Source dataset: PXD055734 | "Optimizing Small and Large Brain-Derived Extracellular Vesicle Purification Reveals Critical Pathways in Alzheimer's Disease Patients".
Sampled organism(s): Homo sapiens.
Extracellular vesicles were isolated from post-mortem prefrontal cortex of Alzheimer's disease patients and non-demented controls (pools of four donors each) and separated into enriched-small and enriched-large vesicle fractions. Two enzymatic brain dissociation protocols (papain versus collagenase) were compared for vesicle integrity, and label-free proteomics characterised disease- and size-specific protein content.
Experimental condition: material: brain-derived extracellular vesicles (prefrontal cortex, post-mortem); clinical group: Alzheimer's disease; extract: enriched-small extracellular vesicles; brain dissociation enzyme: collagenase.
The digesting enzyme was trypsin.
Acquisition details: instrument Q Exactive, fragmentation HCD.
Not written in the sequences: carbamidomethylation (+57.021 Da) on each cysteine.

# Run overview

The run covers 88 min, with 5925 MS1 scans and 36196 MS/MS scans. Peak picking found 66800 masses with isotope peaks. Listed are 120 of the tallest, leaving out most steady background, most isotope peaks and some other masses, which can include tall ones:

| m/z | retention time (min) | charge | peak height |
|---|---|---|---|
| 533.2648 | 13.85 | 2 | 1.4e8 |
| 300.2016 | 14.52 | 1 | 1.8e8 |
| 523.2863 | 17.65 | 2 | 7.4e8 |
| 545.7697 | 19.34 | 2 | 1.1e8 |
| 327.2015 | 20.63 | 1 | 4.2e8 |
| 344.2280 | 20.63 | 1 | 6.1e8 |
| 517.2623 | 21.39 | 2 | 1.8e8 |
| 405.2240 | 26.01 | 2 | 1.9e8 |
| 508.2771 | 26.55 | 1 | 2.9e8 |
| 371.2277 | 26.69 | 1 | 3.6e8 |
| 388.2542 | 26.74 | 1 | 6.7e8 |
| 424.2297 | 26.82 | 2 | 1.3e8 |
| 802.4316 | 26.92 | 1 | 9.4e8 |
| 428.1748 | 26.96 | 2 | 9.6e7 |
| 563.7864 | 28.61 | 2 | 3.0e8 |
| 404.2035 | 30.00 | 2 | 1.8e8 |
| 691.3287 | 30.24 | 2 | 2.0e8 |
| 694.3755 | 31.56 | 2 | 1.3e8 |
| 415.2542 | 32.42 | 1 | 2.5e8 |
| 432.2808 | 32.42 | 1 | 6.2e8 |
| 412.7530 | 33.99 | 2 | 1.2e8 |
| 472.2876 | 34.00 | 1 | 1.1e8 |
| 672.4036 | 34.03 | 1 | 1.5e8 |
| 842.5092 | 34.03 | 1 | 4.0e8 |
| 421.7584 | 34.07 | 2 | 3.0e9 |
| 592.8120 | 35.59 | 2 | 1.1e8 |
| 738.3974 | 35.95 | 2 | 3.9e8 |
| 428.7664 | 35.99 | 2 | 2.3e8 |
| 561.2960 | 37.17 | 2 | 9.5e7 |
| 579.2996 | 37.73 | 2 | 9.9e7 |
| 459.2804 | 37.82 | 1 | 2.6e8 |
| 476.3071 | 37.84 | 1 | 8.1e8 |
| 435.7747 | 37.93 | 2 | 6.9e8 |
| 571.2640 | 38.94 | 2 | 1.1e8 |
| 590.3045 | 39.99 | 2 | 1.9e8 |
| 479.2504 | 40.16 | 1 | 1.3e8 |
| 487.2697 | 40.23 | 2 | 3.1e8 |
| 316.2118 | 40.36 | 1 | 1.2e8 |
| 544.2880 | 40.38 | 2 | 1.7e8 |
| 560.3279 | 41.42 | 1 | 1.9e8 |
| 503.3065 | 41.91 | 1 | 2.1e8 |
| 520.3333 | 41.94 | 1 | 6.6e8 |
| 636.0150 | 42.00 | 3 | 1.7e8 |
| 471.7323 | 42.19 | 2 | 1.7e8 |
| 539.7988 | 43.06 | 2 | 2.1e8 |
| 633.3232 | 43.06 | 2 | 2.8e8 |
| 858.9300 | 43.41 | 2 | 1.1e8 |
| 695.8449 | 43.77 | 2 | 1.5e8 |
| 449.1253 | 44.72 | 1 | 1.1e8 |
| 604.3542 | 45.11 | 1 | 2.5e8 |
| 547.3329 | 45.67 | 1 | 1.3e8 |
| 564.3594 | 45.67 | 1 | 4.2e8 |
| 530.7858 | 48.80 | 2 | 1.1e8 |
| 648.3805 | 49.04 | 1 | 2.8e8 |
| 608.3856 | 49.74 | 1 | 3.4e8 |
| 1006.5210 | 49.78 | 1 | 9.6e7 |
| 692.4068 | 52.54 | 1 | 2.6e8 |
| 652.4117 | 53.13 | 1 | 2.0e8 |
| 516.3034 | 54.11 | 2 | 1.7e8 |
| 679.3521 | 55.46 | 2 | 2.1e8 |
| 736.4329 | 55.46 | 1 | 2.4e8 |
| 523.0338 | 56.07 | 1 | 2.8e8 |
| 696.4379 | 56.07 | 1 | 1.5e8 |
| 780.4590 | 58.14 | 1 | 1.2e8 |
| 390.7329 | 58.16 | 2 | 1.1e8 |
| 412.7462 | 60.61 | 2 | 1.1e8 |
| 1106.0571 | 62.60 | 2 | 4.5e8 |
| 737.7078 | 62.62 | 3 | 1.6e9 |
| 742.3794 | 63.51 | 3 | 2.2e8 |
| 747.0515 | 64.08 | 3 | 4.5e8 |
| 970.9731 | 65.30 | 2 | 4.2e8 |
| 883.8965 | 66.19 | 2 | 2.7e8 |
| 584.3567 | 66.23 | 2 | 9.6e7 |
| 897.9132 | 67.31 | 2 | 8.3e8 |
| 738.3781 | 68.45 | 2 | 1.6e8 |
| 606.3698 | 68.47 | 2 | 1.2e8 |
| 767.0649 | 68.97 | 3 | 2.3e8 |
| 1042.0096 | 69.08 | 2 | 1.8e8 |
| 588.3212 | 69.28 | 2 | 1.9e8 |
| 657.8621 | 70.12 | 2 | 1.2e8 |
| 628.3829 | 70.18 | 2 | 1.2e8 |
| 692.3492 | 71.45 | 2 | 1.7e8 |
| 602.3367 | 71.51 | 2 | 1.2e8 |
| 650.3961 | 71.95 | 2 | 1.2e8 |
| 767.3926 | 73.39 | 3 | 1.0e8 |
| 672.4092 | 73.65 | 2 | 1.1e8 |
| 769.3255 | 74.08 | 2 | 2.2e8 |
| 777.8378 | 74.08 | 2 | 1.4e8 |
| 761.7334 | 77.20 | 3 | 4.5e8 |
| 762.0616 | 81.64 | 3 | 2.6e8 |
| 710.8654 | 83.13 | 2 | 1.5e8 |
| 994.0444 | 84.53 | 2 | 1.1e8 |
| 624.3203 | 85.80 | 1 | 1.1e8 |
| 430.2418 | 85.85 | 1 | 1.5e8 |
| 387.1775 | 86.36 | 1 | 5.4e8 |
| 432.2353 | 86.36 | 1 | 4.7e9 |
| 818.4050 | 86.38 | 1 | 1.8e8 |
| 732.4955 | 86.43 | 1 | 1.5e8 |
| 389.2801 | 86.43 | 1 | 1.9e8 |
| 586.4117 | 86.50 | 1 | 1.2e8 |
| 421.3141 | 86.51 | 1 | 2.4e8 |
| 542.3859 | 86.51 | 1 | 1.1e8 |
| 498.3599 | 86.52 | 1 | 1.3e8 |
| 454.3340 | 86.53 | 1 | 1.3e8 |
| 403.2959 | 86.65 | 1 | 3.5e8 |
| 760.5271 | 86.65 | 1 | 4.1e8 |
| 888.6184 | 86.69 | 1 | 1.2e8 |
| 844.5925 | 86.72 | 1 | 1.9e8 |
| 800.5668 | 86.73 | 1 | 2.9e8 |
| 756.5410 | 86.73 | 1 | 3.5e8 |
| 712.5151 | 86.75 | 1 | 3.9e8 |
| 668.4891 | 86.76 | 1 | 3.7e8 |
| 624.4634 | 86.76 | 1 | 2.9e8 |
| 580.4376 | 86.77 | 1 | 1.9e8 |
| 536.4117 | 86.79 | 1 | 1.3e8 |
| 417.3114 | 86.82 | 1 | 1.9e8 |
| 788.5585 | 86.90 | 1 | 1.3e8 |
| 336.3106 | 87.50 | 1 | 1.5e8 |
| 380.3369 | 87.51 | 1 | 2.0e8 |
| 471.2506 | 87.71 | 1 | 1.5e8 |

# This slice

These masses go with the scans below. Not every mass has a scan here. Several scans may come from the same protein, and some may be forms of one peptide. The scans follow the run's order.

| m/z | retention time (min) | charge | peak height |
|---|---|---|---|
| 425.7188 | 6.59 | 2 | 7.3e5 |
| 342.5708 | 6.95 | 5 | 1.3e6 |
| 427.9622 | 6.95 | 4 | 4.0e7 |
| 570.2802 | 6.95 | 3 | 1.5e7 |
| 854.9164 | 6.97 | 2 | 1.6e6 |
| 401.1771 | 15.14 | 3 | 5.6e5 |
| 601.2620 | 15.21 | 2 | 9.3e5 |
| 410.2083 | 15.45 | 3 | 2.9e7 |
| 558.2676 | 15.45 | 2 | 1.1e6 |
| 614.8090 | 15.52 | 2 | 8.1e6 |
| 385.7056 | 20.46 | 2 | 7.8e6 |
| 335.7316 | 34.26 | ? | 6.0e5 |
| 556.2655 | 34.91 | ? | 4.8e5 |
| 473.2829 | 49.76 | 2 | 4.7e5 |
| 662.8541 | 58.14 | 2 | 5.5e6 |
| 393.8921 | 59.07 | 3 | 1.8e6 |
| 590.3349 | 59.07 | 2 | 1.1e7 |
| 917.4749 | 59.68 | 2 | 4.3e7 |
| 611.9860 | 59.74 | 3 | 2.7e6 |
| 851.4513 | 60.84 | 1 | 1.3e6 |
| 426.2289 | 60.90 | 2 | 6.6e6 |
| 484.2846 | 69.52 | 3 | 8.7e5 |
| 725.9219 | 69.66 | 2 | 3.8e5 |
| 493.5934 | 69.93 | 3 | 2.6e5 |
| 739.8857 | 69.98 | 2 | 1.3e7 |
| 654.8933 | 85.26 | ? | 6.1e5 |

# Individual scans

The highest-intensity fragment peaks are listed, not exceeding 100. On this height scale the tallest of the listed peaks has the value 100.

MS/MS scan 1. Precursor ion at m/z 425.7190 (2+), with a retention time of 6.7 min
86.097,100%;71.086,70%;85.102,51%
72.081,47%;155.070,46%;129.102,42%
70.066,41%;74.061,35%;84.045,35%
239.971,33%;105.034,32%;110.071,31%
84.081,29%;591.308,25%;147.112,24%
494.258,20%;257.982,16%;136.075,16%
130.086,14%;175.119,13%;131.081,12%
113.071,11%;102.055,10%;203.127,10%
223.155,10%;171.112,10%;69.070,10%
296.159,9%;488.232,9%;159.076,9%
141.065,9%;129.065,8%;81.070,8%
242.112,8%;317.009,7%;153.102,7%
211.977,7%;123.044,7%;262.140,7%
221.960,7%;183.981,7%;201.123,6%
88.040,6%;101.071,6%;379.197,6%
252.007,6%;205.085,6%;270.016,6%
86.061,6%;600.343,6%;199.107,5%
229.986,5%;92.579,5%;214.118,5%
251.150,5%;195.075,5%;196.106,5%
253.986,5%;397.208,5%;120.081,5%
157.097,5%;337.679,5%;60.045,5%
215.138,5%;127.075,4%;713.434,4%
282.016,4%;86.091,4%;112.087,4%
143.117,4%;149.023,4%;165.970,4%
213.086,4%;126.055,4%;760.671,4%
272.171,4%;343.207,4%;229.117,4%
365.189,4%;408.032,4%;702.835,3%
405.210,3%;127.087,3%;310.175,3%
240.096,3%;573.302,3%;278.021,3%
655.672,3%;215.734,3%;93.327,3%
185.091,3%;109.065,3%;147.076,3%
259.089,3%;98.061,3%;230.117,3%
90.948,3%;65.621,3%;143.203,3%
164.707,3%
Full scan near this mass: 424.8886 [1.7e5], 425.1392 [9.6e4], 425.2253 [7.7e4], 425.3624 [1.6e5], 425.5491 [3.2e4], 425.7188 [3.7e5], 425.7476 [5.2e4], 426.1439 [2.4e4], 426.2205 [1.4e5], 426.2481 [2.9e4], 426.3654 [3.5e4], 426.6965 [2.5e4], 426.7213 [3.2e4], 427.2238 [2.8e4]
Matched peaks: 147.112 [y1 +K] | 310.175 [y2 +Y] | 397.208 [y3 +S] | 494.258 [y4 +P] | 591.308 [y5 +P] | 296.159 [y5++] | 159.076 [b2 +GT] | 129.102 [y1-H2O] | 130.086 [y1-NH3] | 379.197 [y3-H2O] | 573.302 [y5-H2O] | 337.679 [y6-H2O++] | 141.065 [b2-H2O] | 242.112 [b3-H2O] | 131.081 [a2] | 60.045 [immonium S] | 70.066 [immonium P] | 74.061 [immonium T] | 84.081 [immonium K-NH3] | 136.075 [immonium Y]
Suggested sequence: GTTPPSYK 99%
Protein: Hyaluronan and proteoglycan link protein 2 (HAPLN2, Q9GZV7)

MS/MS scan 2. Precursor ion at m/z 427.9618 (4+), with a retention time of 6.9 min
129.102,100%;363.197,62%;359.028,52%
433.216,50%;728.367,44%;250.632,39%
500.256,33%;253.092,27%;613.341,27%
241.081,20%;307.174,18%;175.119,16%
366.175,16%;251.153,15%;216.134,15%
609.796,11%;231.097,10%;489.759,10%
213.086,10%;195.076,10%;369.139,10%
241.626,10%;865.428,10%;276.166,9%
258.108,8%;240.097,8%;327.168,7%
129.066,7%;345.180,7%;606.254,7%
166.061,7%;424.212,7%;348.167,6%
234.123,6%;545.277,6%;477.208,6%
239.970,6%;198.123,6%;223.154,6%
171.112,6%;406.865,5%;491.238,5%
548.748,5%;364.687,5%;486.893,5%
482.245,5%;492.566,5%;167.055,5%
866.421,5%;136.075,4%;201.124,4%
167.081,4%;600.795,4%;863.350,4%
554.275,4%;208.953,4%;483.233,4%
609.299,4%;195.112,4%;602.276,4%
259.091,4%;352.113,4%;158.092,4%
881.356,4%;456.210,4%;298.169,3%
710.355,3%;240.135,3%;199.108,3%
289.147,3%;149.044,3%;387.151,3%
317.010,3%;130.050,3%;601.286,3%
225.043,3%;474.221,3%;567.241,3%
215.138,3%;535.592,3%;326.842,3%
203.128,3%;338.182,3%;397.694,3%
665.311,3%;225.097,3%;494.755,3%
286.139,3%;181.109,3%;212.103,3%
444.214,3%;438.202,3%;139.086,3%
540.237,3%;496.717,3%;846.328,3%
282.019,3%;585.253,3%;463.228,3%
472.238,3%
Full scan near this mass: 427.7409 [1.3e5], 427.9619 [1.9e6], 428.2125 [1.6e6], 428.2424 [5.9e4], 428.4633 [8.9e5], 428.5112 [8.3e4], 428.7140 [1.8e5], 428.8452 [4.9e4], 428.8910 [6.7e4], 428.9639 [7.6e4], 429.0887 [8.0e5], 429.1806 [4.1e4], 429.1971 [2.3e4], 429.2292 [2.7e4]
Matched peaks: 175.119 [y1 +R] | 276.166 [y2 +T] | 363.197 [y3 +S] | 500.256 [y4 +H] | 250.632 [y4++] | 613.341 [y5 +I] | 307.174 [y5++] | 728.367 [y6 +D] | 364.687 [y6++] | 865.428 [y7 +H] | 433.216 [y7++] | 289.147 [y7+++] | 489.759 [y8++ +L] | 326.842 [y8+++] | 554.275 [y9++ +E] | 216.134 [b2 +SK] | 345.180 [b3 +E] | 474.221 [b4 +E] | 602.276 [b5 +Q] | 491.238 [b8++ +ELH] | 548.748 [b9++ +D] | 158.092 [y1-NH3] | 482.245 [y4-H2O] | 483.233 [y4-NH3] | 241.626 [y4-H2O++] | 298.169 [y5-H2O++] | 710.355 [y6-H2O] | 424.212 [y7-H2O++] | 545.277 [y9-H2O++] | 609.299 [y10-H2O++] | 609.796 [y10-NH3++] | 198.123 [b2-H2O] | 199.108 [b2-NH3] | 327.168 [b3-H2O] | 456.210 [b4-H2O] | 585.253 [b5-NH3] | 540.237 [b9-NH3++] | 665.311 [b11-NH3++] | 225.097 [int(HS)] | 231.097 [int(EE-CO)] | 240.097 [int(EQ-H2O)] | 241.081 [int(EE-H2O)] | 253.092 [int(HD)] | 258.108 [int(EQ)] | 259.091 [int(EE)] | 338.182 [int(IHS)] | 366.175 [int(LHD)] | 369.139 [int(EEQ-H2O)] | 387.151 [int(EEQ)]
Suggested sequence: SKEEQELHDIHSTR 99%
Protein: Neuronal membrane glycoprotein M6-a (GPM6A, P51674)

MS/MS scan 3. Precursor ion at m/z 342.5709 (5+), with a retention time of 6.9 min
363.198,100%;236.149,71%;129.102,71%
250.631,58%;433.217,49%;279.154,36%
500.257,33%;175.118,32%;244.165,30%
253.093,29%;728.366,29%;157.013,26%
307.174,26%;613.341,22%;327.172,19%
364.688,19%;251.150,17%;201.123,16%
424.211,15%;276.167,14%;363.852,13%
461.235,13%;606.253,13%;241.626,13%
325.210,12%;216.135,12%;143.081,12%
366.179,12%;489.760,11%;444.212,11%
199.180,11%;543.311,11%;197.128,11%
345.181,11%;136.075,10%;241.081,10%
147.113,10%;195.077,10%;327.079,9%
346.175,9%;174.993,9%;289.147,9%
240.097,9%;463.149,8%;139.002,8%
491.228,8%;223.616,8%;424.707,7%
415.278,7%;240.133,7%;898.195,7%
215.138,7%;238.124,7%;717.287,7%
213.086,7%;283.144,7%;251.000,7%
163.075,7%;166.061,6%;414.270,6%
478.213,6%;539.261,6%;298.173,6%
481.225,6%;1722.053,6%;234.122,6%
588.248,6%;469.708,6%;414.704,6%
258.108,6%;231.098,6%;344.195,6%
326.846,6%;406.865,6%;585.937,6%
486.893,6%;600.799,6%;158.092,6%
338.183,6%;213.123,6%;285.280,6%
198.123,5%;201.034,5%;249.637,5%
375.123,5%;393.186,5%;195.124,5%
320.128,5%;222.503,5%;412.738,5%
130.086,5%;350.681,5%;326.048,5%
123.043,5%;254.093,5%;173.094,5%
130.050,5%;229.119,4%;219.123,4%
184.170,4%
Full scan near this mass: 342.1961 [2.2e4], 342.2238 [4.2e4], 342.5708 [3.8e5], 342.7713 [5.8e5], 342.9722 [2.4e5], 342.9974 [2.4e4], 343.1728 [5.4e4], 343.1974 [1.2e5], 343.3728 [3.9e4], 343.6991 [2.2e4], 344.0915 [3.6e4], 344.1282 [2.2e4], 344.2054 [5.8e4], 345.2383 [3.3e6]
Same neutral mass as scan 2, at another charge and at about the same time. The peaks in common include scan 2's y5, y5++, y6, y6++, y7++, y7+++, y8++ and y8+++.
Matched peaks: 175.118 [y1 +R] | 276.167 [y2 +T] | 363.198 [y3 +S] | 500.257 [y4 +H] | 250.631 [y4++] | 613.341 [y5 +I] | 307.174 [y5++] | 728.366 [y6 +D] | 364.688 [y6++] | 433.217 [y7++ +H] | 289.147 [y7+++] | 489.760 [y8++ +L] | 326.846 [y8+++] | 216.135 [b2 +SK] | 345.181 [b3 +E] | 173.094 [b3++] | 491.228 [b8++] | 158.092 [y1-NH3] | 346.175 [y3-NH3] | 241.626 [y4-H2O++] | 298.173 [y5-H2O++] | 424.211 [y7-H2O++] | 424.707 [y7-NH3++] | 198.123 [b2-H2O] | 201.123 [int(DI-CO)] | 229.119 [int(DI)] | 240.097 [int(EQ-H2O)] | 251.150 [int(LH)] | 253.093 [int(HD)] | 258.108 [int(EQ)] | 338.183 [int(IHS)] | 366.179 [int(LHD)]
Suggested sequence: SKEEQELHDIHSTR 99%
Protein: Neuronal membrane glycoprotein M6-a (GPM6A, P51674)

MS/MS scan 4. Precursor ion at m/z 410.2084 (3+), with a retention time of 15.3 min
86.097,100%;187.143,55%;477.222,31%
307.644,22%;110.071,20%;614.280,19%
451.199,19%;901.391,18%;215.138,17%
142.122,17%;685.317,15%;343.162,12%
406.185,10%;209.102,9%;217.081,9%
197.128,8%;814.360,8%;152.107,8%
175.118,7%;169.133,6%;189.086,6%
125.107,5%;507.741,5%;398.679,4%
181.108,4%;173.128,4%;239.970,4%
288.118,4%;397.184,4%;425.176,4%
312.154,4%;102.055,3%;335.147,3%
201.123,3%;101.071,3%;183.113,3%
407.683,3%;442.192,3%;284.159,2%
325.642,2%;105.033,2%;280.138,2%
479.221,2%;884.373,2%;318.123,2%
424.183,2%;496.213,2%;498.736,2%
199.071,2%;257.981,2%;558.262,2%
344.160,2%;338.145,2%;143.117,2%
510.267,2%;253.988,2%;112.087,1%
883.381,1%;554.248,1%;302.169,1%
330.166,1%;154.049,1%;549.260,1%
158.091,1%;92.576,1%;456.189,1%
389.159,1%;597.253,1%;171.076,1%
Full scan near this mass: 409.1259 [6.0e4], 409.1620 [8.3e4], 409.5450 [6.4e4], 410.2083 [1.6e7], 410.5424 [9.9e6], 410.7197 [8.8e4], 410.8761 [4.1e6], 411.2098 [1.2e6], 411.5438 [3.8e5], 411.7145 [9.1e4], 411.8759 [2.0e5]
Matched peaks: 175.118 [y1 +R] | 335.147 [y2 +C] | 406.185 [y3 +A] | 477.222 [y4 +A] | 614.280 [y5 +H] | 307.644 [y5++] | 685.317 [y6 +A] | 343.162 [y6++] | 814.360 [y7 +E] | 407.683 [y7++] | 901.391 [y8 +S] | 451.199 [y8++] | 507.741 [y9++ +L] | 558.262 [y10++ +T] | 215.138 [b2 +LT] | 158.091 [y1-NH3] | 318.123 [y2-NH3] | 389.159 [y3-NH3] | 597.253 [y5-NH3] | 398.679 [y7-H2O++] | 883.381 [y8-H2O] | 442.192 [y8-H2O++] | 498.736 [y9-H2O++] | 549.260 [y10-H2O++] | 197.128 [b2-H2O] | 187.143 [a2] | 173.128 [int(LS-CO)] | 181.108 [int(AH-CO)] | 183.113 [int(LS-H2O)] | 189.086 [int(SE-CO)] | 199.071 [int(SE-H2O)] | 201.123 [int(LS)] | 209.102 [int(AH)] | 217.081 [int(SE)] | 280.138 [int(AHA)] | 284.159 [int(TLS-H2O)] | 288.118 [int(SEA)] | 302.169 [int(TLS)] | 312.154 [int(LSE-H2O)] | 330.166 [int(LSE)] | 338.145 [int(EAH)] | 425.176 [int(SEAH)] | 86.097 [immonium L/I] | 102.055 [immonium E] | 110.071 [immonium H] | 112.087 [immonium R-NH3]
Suggested sequence: LTLSEAHAACR 99%
Protein: Hyaluronan and proteoglycan link protein 2 (HAPLN2, Q9GZV7)

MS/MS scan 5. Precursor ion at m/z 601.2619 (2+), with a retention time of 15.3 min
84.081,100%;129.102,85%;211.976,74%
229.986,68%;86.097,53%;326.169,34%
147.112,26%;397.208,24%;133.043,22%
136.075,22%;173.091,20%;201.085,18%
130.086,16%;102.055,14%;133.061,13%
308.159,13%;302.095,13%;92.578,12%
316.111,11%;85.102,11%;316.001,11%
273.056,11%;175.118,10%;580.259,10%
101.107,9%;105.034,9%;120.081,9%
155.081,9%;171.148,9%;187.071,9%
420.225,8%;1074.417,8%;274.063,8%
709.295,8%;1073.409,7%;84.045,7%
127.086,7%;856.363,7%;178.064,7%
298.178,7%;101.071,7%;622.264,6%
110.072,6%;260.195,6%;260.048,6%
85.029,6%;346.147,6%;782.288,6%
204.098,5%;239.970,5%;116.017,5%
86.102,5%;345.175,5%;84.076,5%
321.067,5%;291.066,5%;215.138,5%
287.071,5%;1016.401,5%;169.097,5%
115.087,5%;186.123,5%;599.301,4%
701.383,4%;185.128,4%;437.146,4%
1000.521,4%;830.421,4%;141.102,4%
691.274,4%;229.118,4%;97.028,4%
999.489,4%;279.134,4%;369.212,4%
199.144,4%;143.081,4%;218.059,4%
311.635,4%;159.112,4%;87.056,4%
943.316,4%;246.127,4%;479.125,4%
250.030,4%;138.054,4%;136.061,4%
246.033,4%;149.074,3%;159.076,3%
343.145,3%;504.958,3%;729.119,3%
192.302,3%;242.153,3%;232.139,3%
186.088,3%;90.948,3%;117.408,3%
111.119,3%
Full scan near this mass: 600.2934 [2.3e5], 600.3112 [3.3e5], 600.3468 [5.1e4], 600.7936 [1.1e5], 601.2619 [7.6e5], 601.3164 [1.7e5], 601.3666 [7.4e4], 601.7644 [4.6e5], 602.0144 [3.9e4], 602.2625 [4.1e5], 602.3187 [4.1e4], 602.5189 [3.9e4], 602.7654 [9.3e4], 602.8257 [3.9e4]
Matched peaks: 147.112 [y1 +K] | 260.195 [y2 +I] | 420.225 [y3 +C] | 580.259 [y4 +C] | 709.295 [y5 +E] | 856.363 [y6 +F] | 1016.401 [y7 +C] | 1073.409 [y8 +G] | 186.123 [b2 +KG] | 622.264 [b5 +CFE] | 311.635 [b5++] | 782.288 [b6 +C] | 129.102 [y1-H2O] | 130.086 [y1-NH3] | 346.147 [y5-H2O++] | 169.097 [b2-NH3] | 101.107 [a1] | 84.045 [immonium E-H2O] | 84.081 [immonium K-NH3] | 86.097 [immonium L/I] | 102.055 [immonium E] | 120.081 [immonium F] | 133.043 [immonium C(cam)] | 1074.417 [y8 isotope]
Suggested sequence: KGCFECCIK 99%
Protein: Neuronal membrane glycoprotein M6-a (GPM6A, P51674) (or a close relative)

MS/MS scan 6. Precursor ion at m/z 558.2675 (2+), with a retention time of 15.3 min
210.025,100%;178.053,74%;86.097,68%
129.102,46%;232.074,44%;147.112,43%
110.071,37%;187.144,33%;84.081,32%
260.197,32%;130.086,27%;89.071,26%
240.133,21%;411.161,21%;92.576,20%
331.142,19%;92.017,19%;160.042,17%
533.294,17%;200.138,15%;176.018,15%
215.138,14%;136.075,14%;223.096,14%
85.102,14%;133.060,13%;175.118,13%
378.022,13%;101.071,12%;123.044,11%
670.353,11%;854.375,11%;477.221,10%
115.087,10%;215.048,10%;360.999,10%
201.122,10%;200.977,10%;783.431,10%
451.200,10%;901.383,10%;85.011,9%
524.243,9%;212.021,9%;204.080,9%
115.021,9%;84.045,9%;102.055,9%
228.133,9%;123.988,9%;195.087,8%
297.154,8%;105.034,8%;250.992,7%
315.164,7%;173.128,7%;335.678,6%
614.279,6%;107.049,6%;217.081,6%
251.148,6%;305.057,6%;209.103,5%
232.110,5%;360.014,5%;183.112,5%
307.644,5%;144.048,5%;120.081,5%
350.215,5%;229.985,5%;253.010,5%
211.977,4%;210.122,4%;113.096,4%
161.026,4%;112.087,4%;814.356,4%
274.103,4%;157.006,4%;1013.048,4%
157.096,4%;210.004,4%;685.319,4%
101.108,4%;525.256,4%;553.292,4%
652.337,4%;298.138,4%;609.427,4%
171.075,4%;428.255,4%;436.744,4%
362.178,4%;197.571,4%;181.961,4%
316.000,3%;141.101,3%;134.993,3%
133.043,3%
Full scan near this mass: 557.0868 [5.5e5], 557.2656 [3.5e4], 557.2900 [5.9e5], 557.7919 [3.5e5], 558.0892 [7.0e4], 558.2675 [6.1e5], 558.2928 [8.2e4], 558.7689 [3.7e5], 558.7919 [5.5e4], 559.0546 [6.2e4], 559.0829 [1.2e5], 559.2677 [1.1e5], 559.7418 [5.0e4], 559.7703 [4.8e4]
Relative to scan 4, the neutral mass is about 113.08 Da lighter. The two peak together, so the shorter may have broken off the longer in the ion source. Recurring here: that scan's y1, y4, y5, y5++, y6, y7, y8 and y8++.
Matched peaks: 175.118 [y1 +R] | 477.221 [y4 +AAC] | 614.279 [y5 +H] | 307.644 [y5++] | 685.319 [y6 +A] | 814.356 [y7 +E] | 901.383 [y8 +S] | 451.200 [y8++] | 215.138 [b2 +TL] | 187.144 [a2] | 84.045 [immonium E-H2O] | 86.097 [immonium L/I] | 102.055 [immonium E] | 110.071 [immonium H] | 112.087 [immonium R-NH3] | 133.043 [immonium C(cam)]
Suggested sequence: TLSEAHAACR 70%; anything else 30%
Protein: Hyaluronan and proteoglycan link protein 2 (HAPLN2, Q9GZV7), if the peptide is right

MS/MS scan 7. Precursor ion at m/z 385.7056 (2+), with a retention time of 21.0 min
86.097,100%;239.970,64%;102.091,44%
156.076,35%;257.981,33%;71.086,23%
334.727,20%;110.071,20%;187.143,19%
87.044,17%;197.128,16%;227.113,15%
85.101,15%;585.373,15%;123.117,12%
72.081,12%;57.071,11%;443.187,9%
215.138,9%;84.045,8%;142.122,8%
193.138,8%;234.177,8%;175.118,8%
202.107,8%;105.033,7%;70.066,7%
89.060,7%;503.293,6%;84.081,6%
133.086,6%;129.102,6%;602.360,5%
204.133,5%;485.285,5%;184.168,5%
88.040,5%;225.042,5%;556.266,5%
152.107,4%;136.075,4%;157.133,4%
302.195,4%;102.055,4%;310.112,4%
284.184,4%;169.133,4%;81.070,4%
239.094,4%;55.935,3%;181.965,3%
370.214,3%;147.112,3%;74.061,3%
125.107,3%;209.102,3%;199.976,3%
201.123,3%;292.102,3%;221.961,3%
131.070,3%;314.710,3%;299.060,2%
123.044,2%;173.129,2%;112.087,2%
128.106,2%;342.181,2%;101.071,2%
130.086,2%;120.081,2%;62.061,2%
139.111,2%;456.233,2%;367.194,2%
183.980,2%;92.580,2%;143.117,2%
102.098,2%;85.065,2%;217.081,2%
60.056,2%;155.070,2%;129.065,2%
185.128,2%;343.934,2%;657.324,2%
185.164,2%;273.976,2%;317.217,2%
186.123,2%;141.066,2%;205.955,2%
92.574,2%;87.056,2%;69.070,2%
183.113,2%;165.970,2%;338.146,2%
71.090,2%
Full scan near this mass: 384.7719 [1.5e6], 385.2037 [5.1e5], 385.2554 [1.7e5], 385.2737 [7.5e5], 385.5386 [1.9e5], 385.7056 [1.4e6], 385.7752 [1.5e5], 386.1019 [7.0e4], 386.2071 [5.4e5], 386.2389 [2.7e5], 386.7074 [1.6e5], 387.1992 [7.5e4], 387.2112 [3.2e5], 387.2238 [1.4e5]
Against scan 4, the neutral mass is about 458.21 Da lighter. The peaks in common include that scan's b2. Shifted by that mass: scan 4's y5 to 156.076 (y1 here), y6 to 227.113 (y2 here), y8 to 443.187 (y4 here).
Matched peaks: 156.076 [y1 +H] | 227.113 [y2 +A] | 443.187 [y4 +SE] | 556.266 [y5 +L] | 657.324 [y6 +T] | 215.138 [b2 +LT] | 209.102 [y2-H2O] | 338.146 [y3-H2O] | 197.128 [b2-H2O] | 187.143 [a2] | 74.061 [immonium T] | 84.045 [immonium E-H2O] | 86.097 [immonium L/I] | 102.055 [immonium E] | 110.071 [immonium H]
Suggested sequence: LTLSEAH 70%; anything else 30%
Protein: Hyaluronan and proteoglycan link protein 2 (HAPLN2, Q9GZV7), if the peptide is right

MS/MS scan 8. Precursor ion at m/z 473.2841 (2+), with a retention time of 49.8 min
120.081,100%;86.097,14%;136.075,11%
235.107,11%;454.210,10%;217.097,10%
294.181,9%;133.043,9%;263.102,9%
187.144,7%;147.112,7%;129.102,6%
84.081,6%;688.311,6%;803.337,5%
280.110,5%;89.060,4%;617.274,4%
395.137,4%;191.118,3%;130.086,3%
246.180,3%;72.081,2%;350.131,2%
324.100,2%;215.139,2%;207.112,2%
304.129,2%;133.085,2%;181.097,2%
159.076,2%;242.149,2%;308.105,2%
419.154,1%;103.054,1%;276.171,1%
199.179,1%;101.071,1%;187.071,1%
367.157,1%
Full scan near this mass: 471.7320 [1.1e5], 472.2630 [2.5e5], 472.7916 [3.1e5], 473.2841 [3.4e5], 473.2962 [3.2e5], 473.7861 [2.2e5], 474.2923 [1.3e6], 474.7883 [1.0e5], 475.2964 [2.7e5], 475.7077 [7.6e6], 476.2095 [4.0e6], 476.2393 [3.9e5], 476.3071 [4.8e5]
Matched peaks: 147.112 [y1 +K] | 246.180 [y2 +V] | 215.139 [b2 +TL] | 129.102 [y1-H2O] | 130.086 [y1-NH3] | 187.144 [a2] | 72.081 [immonium V] | 84.081 [immonium K-NH3] | 86.097 [immonium L/I]
Suggested sequence: TLEKLDVK 90%
Protein: Golgin subfamily A member 4 (GOLGA4, Q13439)

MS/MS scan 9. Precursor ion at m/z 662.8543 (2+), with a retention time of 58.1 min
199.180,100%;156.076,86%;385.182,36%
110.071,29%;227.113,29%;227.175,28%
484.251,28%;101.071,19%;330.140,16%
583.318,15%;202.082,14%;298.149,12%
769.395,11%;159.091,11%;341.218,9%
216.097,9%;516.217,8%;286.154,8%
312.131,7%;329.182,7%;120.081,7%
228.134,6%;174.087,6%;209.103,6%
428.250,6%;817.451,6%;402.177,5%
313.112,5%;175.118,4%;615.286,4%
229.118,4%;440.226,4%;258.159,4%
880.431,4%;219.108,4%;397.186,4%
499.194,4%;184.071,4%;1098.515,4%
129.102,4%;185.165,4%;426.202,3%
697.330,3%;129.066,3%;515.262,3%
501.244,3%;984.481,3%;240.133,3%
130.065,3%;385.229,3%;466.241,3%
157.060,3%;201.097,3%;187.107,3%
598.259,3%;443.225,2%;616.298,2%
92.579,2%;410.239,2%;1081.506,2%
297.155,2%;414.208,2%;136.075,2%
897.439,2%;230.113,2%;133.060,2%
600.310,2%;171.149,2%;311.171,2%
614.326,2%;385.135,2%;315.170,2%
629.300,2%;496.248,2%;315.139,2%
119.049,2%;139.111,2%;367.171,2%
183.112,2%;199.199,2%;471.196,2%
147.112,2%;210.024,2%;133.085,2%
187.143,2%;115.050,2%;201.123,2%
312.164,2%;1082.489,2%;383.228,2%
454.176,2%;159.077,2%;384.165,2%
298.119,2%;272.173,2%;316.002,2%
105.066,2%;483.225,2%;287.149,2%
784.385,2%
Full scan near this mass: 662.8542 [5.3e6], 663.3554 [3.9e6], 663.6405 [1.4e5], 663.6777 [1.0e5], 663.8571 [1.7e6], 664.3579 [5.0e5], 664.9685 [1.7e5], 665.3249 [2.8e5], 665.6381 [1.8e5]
Matched peaks: -
Suggested sequence: no reliable match

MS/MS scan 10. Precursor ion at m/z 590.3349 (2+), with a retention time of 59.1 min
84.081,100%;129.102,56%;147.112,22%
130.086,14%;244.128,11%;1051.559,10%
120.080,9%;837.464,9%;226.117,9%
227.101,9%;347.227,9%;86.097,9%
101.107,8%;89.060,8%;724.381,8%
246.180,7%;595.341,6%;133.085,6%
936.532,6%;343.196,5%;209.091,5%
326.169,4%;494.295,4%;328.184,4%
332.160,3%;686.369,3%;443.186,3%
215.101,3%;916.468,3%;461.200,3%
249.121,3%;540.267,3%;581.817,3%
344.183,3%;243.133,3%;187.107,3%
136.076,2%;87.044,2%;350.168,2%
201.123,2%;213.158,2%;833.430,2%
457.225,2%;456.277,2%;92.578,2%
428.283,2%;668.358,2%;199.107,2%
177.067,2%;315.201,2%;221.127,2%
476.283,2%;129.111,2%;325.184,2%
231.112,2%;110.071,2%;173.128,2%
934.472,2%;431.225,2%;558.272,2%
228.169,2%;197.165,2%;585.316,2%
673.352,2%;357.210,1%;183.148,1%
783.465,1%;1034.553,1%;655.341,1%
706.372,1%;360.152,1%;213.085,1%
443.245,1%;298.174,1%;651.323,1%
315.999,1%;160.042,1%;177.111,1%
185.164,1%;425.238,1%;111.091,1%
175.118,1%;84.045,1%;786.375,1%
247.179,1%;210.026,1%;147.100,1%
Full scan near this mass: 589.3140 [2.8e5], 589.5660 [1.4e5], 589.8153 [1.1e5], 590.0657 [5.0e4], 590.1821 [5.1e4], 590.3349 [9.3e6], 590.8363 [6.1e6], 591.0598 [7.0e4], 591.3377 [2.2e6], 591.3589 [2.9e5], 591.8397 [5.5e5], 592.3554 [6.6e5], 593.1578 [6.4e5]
Matched peaks: 147.112 [y1 +K] | 246.180 [y2 +V] | 347.227 [y3 +T] | 494.295 [y4 +F] | 595.341 [y5 +T] | 298.174 [y5++] | 724.381 [y6 +E] | 837.464 [y7 +L] | 936.532 [y8 +V] | 1051.559 [y9 +D] | 244.128 [b2 +KD] | 343.196 [b3 +V] | 456.277 [b4 +L] | 585.316 [b5 +E] | 686.369 [b6 +T] | 833.430 [b7 +F] | 934.472 [b8 +T] | 129.102 [y1-H2O] | 130.086 [y1-NH3] | 228.169 [y2-H2O] | 476.283 [y4-H2O] | 706.372 [y6-H2O] | 226.117 [b2-H2O] | 227.101 [b2-NH3] | 325.184 [b3-H2O] | 326.169 [b3-NH3] | 668.358 [b6-H2O] | 916.468 [b8-H2O] | 101.107 [a1] | 315.201 [a3] | 428.283 [a4] | 581.817 [p-NH3++] | 173.128 [int(TV-CO)] | 185.164 [int(VL-CO)] | 187.107 [int(DV-CO)] | 201.123 [int(TV)] | 213.158 [int(VL)] | 215.101 [int(DV)] | 221.127 [int(TF-CO)] | 231.112 [int(TF-H2O)] | 243.133 [int(LE)] | 249.121 [int(TF)] | 328.184 [int(DVL)] | 332.160 [int(TFT-H2O)] | 350.168 [int(TFT)] | 443.245 [int(VLET)] | 457.225 [int(DVLE)] | 84.045 [immonium E-H2O] | 84.081 [immonium K-NH3] | 86.097 [immonium L/I] | 120.080 [immonium F]
Suggested sequence: KDVLETFTVK 99%
Protein: CD9 antigen (CD9, P21926)

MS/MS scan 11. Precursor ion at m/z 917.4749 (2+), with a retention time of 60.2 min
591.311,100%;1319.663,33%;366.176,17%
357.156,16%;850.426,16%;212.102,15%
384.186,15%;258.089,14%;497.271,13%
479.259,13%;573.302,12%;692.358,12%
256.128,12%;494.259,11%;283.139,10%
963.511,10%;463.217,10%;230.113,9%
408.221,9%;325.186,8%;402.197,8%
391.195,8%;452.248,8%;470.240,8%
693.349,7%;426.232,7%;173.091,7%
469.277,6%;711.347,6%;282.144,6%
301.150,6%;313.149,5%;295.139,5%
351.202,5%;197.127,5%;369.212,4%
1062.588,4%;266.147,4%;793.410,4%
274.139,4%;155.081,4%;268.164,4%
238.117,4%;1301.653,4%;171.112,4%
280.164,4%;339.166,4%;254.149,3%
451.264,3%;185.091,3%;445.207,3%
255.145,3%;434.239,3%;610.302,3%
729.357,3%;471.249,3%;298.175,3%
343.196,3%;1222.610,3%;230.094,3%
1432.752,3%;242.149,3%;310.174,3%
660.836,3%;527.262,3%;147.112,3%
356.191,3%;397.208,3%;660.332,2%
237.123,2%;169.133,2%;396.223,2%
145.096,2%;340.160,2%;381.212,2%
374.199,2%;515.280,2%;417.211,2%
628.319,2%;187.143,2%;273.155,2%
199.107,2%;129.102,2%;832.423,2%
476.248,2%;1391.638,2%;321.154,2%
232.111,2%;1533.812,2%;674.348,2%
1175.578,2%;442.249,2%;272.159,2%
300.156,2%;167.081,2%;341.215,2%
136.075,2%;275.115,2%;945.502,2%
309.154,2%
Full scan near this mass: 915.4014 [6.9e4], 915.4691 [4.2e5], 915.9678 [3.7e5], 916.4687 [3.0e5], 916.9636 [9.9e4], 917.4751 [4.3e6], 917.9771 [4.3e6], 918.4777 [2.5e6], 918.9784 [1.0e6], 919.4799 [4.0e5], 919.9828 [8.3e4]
Relative to scan 1, this peptide measures about 983.51 Da heavier. Shared peaks include scan 1's y1, y2, y3, y4 and y5.
Matched peaks: 147.112 [y1 +K] | 310.174 [y2 +Y] | 397.208 [y3 +S] | 494.259 [y4 +P] | 591.311 [y5 +P] | 692.358 [y6 +T] | 793.410 [y7 +T] | 850.426 [y8 +G] | 963.511 [y9 +L] | 1062.588 [y10 +V] | 1222.610 [y11 +C] | 1319.663 [y12 +P] | 660.332 [y12++] | 1432.752 [y13 +L] | 230.113 [b3 +GAT] | 301.150 [b4 +A] | 402.197 [b5 +T] | 515.280 [b6 +L] | 129.102 [y1-H2O] | 476.248 [y4-H2O] | 573.302 [y5-H2O] | 674.348 [y6-H2O] | 832.423 [y8-H2O] | 945.502 [y9-H2O] | 1301.653 [y12-H2O] | 212.102 [b3-H2O] | 283.139 [b4-H2O] | 384.186 [b5-H2O] | 497.271 [b6-H2O] | 273.155 [a4] | 145.096 [int(AT-CO)] | 155.081 [int(AT-H2O)] | 167.081 [int(PS-H2O)] | 171.112 [int(LG)] | 173.091 [int(AT)] | 185.091 [int(PS)] | 199.107 [int(TP)] | 230.094 [int(PC-CO)] | 254.149 [int(LGT-H2O)] | 256.128 [int(TAT-H2O)] | 258.089 [int(PC)] | 272.159 [int(LGT)] | 274.139 [int(TAT)] | 282.144 [int(PPS)] | 300.156 [int(TTP)] | 357.156 [int(PCV)] | 445.207 [int(PPSY)] | 470.240 [int(LPCV)] | 527.262 [int(PCVLG)] | 136.075 [immonium Y] | 660.836 [y12++ isotope]
Suggested sequence: GATATLPCVLGTTPPSYK 99%
Protein: Hyaluronan and proteoglycan link protein 2 (HAPLN2, Q9GZV7)

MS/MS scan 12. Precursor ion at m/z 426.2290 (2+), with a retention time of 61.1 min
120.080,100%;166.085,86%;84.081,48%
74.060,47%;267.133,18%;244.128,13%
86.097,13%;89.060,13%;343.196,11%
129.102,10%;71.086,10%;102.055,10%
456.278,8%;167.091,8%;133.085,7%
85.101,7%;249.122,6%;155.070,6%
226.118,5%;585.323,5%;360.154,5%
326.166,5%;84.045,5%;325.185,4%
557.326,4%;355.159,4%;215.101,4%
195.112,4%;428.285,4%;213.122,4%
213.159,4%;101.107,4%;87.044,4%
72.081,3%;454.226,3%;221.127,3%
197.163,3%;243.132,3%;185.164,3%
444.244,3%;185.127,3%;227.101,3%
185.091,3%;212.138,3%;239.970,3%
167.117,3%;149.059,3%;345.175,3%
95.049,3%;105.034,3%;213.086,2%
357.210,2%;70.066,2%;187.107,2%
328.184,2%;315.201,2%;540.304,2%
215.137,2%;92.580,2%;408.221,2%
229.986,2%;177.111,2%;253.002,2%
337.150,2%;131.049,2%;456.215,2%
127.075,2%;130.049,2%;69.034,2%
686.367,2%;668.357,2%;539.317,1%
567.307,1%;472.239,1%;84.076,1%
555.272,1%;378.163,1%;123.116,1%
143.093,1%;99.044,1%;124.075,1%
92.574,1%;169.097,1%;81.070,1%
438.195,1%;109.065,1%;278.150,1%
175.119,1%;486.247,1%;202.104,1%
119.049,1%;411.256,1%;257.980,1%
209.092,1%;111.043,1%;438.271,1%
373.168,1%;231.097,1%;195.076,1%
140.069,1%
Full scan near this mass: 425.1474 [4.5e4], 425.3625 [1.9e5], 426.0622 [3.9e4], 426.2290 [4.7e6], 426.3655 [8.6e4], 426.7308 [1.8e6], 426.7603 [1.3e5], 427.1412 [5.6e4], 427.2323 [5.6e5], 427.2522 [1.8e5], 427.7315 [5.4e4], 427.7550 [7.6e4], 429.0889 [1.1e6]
Against scan 10, this peptide measures about 328.21 Da lighter. Shared peaks include that scan's b2, b3, b4, b5 and b6. Shifted by that mass: that scan's y4 to 166.085 (y1 here), y5 to 267.133 (y2 here).
Matched peaks: 166.085 [y1 +F] | 267.133 [y2 +T] | 244.128 [b2 +KD] | 343.196 [b3 +V] | 456.278 [b4 +L] | 585.323 [b5 +E] | 686.367 [b6 +T] | 249.122 [y2-H2O] | 378.163 [y3-H2O] | 226.118 [b2-H2O] | 227.101 [b2-NH3] | 325.185 [b3-H2O] | 326.166 [b3-NH3] | 438.271 [b4-H2O] | 567.307 [b5-H2O] | 668.357 [b6-H2O] | 101.107 [a1] | 315.201 [a3] | 428.285 [a4] | 557.326 [a5] | 185.164 [int(VL-CO)] | 187.107 [int(DV-CO)] | 213.086 [int(ET-H2O)] | 213.159 [int(VL)] | 215.101 [int(DV)] | 215.137 [int(LE-CO)] | 231.097 [int(ET)] | 243.132 [int(LE)] | 328.184 [int(DVL)] | 72.081 [immonium V] | 74.060 [immonium T] | 84.045 [immonium E-H2O] | 84.081 [immonium K-NH3] | 86.097 [immonium L/I] | 102.055 [immonium E] | 120.080 [immonium F] | 167.091 [y1 isotope]
Suggested sequence: KDVLETF 95%
Protein: CD9 antigen (CD9, P21926)

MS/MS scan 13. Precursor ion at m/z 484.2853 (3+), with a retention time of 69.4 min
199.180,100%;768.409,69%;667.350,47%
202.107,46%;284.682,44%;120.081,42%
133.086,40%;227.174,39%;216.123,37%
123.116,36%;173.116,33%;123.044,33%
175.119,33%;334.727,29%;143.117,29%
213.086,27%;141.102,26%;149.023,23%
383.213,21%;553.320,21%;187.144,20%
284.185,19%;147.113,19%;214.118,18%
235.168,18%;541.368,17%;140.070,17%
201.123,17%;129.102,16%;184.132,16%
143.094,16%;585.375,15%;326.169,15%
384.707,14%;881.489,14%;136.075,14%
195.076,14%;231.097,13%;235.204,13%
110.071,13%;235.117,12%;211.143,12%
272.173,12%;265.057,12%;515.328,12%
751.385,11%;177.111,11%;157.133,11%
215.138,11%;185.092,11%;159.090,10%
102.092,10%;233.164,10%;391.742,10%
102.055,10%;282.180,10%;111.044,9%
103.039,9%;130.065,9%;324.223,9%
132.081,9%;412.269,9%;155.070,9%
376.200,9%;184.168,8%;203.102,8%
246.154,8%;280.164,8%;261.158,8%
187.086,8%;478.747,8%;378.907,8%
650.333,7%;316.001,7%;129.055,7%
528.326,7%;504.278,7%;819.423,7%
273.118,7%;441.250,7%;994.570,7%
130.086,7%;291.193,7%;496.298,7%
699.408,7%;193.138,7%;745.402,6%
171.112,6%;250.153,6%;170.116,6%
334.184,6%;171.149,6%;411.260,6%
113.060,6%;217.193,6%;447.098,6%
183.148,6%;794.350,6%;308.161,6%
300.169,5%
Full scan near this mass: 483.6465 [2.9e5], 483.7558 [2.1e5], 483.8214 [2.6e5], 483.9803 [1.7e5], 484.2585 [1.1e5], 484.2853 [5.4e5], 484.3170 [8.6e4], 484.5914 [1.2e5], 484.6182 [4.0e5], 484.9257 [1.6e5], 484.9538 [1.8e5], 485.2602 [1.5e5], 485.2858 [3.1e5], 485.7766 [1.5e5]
Matched peaks: 175.119 [y1 +R] | 246.154 [y2 +A] | 383.213 [y3 +H] | 496.298 [y4 +L] | 553.320 [y5 +G] | 334.184 [y6++ +N] | 768.409 [y7 +T] | 384.707 [y7++] | 881.489 [y8 +I] | 441.250 [y8++] | 994.570 [y9 +L] | 231.097 [b2 +ET] | 650.333 [y6-NH3] | 751.385 [y7-NH3] | 213.086 [b2-H2O] | 326.169 [b3-H2O] | 102.055 [a1] | 203.102 [a2] | 273.118 [int(TNG)] | 110.071 [immonium H]
Suggested sequence: ETLILITNGLHAR 99%
Protein: Hyaluronan and proteoglycan link protein 2 (HAPLN2, Q9GZV7)

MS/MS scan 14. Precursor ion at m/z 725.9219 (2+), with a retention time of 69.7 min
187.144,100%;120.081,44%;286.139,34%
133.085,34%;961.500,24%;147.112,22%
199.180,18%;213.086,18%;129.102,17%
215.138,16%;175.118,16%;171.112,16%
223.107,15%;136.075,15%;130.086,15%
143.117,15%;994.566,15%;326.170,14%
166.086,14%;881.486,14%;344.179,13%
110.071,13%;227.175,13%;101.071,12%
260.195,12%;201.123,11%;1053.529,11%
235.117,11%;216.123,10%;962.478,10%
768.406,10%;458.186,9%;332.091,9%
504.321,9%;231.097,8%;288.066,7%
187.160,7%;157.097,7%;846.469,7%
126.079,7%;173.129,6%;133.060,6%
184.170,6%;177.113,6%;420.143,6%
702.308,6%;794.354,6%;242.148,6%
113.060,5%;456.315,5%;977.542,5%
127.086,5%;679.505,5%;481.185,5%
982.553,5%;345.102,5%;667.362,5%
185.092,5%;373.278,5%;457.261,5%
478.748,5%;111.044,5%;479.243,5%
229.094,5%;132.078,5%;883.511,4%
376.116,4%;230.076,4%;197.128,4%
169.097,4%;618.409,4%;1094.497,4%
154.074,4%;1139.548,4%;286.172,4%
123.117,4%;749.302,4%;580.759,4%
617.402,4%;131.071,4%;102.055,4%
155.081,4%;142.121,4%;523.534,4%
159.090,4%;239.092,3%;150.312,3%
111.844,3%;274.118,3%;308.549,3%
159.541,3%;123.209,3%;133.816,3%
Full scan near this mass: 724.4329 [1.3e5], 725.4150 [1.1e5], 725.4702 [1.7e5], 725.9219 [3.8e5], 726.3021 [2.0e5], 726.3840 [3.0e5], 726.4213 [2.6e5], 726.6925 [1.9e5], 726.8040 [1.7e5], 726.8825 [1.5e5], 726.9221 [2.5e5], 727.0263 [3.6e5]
The same neutral mass as scan 13, in a different charge state and at about the same time. Recurring here: scan 13's b2, y1, y7, y8 and y9.
Matched peaks: 175.118 [y1 +R] | 667.362 [y6] | 768.406 [y7 +T] | 881.486 [y8 +I] | 994.566 [y9 +L] | 231.097 [b2 +ET] | 344.179 [b3 +L] | 457.261 [b4 +I] | 977.542 [y9-NH3] | 213.086 [b2-H2O] | 326.170 [b3-H2O] | 102.055 [a1] | 110.071 [immonium H]
Suggested sequence: ETLILITNGLHAR 99%
Protein: Hyaluronan and proteoglycan link protein 2 (HAPLN2, Q9GZV7)

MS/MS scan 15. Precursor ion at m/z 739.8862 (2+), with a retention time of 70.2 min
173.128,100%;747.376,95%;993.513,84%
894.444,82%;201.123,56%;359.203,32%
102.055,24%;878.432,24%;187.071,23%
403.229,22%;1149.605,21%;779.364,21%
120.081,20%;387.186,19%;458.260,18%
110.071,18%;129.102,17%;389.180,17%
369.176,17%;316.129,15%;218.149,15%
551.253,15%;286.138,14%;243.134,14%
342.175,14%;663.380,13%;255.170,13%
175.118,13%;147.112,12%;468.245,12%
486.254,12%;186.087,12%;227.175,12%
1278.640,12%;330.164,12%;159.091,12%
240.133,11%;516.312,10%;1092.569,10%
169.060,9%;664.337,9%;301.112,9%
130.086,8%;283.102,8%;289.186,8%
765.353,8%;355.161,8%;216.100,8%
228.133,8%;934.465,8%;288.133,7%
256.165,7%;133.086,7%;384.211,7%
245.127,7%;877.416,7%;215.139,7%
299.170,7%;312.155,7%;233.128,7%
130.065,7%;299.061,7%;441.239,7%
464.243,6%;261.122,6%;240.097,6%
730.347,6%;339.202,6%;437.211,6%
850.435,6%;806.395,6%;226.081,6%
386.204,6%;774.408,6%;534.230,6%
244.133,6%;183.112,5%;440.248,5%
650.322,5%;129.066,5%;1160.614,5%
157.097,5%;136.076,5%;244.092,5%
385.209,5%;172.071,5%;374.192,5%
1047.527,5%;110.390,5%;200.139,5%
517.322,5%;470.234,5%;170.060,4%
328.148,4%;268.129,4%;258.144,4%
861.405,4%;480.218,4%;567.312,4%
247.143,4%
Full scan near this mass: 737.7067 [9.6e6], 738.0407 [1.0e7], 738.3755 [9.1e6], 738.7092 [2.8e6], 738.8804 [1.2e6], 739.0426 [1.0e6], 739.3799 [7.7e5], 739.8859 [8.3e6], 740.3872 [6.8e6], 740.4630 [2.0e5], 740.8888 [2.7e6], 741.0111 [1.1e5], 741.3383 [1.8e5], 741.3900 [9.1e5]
Matched peaks: 175.118 [y1 +R] | 359.203 [y3 +PS] | 650.322 [y5 +YQ] | 747.376 [y6 +P] | 374.192 [y6++] | 894.444 [y7 +F] | 993.513 [y8 +V] | 1149.605 [y10 +GV] | 1278.640 [y11 +E] | 201.123 [b2 +SL] | 330.164 [b3 +E] | 387.186 [b4 +G] | 486.254 [b5 +V] | 245.127 [y2-NH3] | 342.175 [y3-NH3] | 470.234 [y4-NH3] | 730.347 [y6-NH3] | 877.416 [y7-NH3] | 183.112 [b2-H2O] | 312.155 [b3-H2O] | 369.176 [b4-H2O] | 468.245 [b5-H2O] | 567.312 [b6-H2O] | 173.128 [a2] | 458.260 [a5] | 129.102 [int(GV-CO)] | 157.097 [int(GV)] | 169.060 [int(EG-H2O)] | 187.071 [int(EG)] | 215.139 [int(LE-CO)] | 233.128 [int(PY-CO)] | 243.134 [int(LE)] | 247.143 [int(VF)] | 256.165 [int(GVV)] | 261.122 [int(PY)] | 268.129 [int(EGV-H2O)] | 286.138 [int(EGV)] | 385.209 [int(EGVV)] | 389.180 [int(PYQ)] | 403.229 [int(GVVF)] | 102.055 [immonium E] | 120.081 [immonium F] | 136.076 [immonium Y]
Suggested sequence: SLEGVVFPYQPSR 99%
Protein: Hyaluronan and proteoglycan link protein 2 (HAPLN2, Q9GZV7)

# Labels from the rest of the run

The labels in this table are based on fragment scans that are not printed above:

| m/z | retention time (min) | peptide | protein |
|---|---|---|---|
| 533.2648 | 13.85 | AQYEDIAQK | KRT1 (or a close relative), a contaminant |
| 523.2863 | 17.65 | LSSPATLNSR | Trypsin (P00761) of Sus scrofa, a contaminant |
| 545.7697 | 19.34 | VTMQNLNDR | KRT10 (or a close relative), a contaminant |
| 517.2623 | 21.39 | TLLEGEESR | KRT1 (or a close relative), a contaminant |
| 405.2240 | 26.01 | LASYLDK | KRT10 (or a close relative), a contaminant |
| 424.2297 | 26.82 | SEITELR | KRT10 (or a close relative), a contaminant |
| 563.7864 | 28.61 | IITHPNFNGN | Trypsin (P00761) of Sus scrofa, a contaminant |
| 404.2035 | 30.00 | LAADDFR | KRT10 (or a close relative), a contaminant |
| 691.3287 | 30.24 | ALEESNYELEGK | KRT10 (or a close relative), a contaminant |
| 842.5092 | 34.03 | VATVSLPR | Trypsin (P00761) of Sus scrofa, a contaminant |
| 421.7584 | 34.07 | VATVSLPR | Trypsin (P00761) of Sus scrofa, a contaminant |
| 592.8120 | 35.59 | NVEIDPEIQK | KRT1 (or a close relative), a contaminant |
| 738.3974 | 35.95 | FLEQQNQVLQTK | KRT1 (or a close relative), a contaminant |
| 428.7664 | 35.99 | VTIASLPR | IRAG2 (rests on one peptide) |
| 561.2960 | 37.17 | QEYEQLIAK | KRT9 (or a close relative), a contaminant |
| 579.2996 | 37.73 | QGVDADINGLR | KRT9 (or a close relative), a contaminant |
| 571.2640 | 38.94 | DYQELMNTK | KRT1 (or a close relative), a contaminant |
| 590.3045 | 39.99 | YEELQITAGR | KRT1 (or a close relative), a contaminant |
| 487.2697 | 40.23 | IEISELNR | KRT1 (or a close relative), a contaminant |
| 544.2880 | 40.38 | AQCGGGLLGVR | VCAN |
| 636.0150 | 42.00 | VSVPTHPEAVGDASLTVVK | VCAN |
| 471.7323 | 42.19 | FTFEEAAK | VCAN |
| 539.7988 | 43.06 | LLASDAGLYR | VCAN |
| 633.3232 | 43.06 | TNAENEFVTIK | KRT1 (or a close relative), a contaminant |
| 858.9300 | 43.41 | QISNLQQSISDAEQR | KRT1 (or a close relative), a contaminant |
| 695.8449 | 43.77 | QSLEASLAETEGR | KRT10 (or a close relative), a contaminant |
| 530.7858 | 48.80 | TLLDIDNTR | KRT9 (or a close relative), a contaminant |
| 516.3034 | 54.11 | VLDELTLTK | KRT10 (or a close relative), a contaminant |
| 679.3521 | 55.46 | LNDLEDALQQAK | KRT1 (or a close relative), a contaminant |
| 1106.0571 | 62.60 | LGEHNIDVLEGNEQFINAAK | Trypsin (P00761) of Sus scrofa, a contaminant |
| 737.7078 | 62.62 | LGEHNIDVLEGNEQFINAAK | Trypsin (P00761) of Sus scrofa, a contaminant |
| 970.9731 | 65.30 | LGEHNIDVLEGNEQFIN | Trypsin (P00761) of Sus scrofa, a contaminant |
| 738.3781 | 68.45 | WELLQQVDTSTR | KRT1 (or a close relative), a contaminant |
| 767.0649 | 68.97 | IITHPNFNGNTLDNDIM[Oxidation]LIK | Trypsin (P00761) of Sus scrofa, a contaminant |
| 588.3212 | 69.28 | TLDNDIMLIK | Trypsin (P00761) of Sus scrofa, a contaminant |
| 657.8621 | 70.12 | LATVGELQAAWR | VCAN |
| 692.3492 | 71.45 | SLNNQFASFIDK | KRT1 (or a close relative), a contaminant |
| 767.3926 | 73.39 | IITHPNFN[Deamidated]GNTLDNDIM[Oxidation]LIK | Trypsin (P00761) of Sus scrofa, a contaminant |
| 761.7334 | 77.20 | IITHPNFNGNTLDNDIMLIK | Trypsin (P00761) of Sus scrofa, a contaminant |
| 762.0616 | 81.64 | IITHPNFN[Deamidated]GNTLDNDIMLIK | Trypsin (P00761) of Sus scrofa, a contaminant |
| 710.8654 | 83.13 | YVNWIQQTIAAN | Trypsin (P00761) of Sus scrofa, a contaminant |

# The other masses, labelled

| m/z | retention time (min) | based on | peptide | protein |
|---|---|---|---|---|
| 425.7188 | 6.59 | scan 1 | GTTPPSYK | HAPLN2 |
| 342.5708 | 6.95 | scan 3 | SKEEQELHDIHSTR | GPM6A |
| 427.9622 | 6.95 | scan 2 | SKEEQELHDIHSTR | GPM6A |
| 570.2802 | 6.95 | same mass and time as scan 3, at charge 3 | SKEEQELHDIHSTR | GPM6A |
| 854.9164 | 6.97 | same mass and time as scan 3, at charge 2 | SKEEQELHDIHSTR | GPM6A |
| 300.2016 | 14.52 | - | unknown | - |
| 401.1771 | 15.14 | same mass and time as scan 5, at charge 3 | KGCFECCIK | GPM6A (or a close relative) |
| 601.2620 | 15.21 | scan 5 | KGCFECCIK | GPM6A (or a close relative) |
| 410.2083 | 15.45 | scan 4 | LTLSEAHAACR | HAPLN2 |
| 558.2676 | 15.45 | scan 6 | TLSEAHAACR (uncertain) | HAPLN2, if the peptide is right |
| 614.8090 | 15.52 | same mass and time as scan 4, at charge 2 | LTLSEAHAACR | HAPLN2 |
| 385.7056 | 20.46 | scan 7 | LTLSEAH (uncertain) | HAPLN2, if the peptide is right |
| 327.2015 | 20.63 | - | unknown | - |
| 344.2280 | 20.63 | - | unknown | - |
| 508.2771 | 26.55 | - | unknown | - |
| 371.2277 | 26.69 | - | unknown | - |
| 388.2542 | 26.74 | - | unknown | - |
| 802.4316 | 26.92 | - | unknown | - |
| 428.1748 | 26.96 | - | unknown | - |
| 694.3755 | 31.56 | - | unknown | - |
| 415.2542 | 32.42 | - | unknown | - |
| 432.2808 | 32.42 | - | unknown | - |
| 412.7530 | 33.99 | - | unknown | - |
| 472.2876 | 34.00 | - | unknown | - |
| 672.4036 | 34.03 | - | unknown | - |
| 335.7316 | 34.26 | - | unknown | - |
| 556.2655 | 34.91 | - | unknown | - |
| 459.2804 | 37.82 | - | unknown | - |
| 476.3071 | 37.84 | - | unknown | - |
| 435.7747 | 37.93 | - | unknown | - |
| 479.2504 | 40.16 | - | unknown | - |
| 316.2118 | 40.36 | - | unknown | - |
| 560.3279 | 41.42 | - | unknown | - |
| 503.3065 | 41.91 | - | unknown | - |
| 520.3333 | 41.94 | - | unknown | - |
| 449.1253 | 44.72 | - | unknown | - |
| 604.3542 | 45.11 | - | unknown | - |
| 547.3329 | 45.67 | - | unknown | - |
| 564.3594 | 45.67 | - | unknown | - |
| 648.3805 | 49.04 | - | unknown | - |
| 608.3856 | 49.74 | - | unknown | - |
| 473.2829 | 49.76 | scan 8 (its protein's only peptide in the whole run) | TLEKLDVK | GOLGA4 (rests on one peptide) |
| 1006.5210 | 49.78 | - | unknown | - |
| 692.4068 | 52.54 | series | likely an ethoxylated polymer, in a series with steps of C2H4O | - |
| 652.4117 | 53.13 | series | likely an ethoxylated polymer, in a series with steps of C2H4O | - |
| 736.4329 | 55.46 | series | likely an ethoxylated polymer, in a series with steps of C2H4O | - |
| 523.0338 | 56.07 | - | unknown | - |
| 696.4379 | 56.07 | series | likely an ethoxylated polymer, in a series with steps of C2H4O | - |
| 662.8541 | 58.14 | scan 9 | unknown | - |
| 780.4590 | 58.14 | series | likely an ethoxylated polymer, in a series with steps of C2H4O | - |
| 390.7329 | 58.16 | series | likely an ethoxylated polymer, in a series with steps of C2H4O | - |
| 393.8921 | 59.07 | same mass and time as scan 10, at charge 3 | KDVLETFTVK | CD9 |
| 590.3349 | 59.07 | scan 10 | KDVLETFTVK | CD9 |
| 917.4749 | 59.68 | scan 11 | GATATLPCVLGTTPPSYK | HAPLN2 |
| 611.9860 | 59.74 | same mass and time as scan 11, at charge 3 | GATATLPCVLGTTPPSYK | HAPLN2 |
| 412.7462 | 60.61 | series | likely an ethoxylated polymer, in a series with steps of C2H4O | - |
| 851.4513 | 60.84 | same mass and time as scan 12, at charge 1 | KDVLETF | CD9 |
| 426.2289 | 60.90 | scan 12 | KDVLETF | CD9 |
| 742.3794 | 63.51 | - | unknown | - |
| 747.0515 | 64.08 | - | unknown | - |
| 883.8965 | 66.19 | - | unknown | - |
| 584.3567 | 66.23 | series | likely an ethoxylated polymer, in a series with steps of C2H4O | - |
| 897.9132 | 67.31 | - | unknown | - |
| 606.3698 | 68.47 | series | likely an ethoxylated polymer, in a series with steps of C2H4O | - |
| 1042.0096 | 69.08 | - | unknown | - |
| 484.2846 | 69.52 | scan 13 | ETLILITNGLHAR | HAPLN2 |
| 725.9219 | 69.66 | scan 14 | ETLILITNGLHAR | HAPLN2 |
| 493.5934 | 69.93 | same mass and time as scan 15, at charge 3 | SLEGVVFPYQPSR | HAPLN2 |
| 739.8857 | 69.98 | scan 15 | SLEGVVFPYQPSR | HAPLN2 |
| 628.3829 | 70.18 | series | likely an ethoxylated polymer, in a series with steps of C2H4O | - |
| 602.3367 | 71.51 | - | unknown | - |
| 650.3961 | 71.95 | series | likely an ethoxylated polymer, in a series with steps of C2H4O | - |
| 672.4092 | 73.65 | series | likely an ethoxylated polymer, in a series with steps of C2H4O | - |
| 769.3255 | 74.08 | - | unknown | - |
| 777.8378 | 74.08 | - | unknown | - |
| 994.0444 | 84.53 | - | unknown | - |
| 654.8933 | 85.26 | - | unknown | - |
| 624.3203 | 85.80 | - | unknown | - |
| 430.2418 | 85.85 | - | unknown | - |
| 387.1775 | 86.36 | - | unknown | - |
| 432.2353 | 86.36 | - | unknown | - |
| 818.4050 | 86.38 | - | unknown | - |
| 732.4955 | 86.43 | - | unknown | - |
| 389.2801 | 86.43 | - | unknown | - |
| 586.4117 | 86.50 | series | likely an ethoxylated polymer, in a series with steps of C2H4O | - |
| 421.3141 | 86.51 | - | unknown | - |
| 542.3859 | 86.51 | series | likely an ethoxylated polymer, in a series with steps of C2H4O | - |
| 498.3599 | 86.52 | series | likely an ethoxylated polymer, in a series with steps of C2H4O | - |
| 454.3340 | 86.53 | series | likely an ethoxylated polymer, in a series with steps of C2H4O | - |
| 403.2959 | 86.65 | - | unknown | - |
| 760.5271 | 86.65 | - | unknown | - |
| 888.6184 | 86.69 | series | likely an ethoxylated polymer, in a series with steps of C2H4O | - |
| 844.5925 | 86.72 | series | likely an ethoxylated polymer, in a series with steps of C2H4O | - |
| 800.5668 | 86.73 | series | likely an ethoxylated polymer, in a series with steps of C2H4O | - |
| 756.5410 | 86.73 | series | likely an ethoxylated polymer, in a series with steps of C2H4O | - |
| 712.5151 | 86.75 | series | likely an ethoxylated polymer, in a series with steps of C2H4O | - |
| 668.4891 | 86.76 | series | likely an ethoxylated polymer, in a series with steps of C2H4O | - |
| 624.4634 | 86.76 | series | likely an ethoxylated polymer, in a series with steps of C2H4O | - |
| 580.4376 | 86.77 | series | likely an ethoxylated polymer, in a series with steps of C2H4O | - |
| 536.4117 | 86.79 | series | likely an ethoxylated polymer, in a series with steps of C2H4O | - |
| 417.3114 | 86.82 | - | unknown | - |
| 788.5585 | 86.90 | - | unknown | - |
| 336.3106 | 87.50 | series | likely an ethoxylated polymer, in a series with steps of C2H4O | - |
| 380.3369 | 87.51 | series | likely an ethoxylated polymer, in a series with steps of C2H4O | - |
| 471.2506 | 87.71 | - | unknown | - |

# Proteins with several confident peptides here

- Scans 1, 4, 11, 13, 14 and 15: 5 peptides of Hyaluronan and proteoglycan link protein 2 (HAPLN2, Q9GZV7). These scans cover residues 50-67, 80-92, 144-156 and 256-266 of its 340 residues. Scans 6 and 7 may belong here too.
- Scans 2, 3 and 5: 2 peptides of Neuronal membrane glycoprotein M6-a (GPM6A, P51674). These scans cover residues 12-20 and 256-269 of its 278 residues. 1 of the peptides could also come from a close relative.
- Scans 10 and 12: 2 peptides of CD9 antigen (CD9, P21926). These scans cover residues 170-179 of its 228 residues.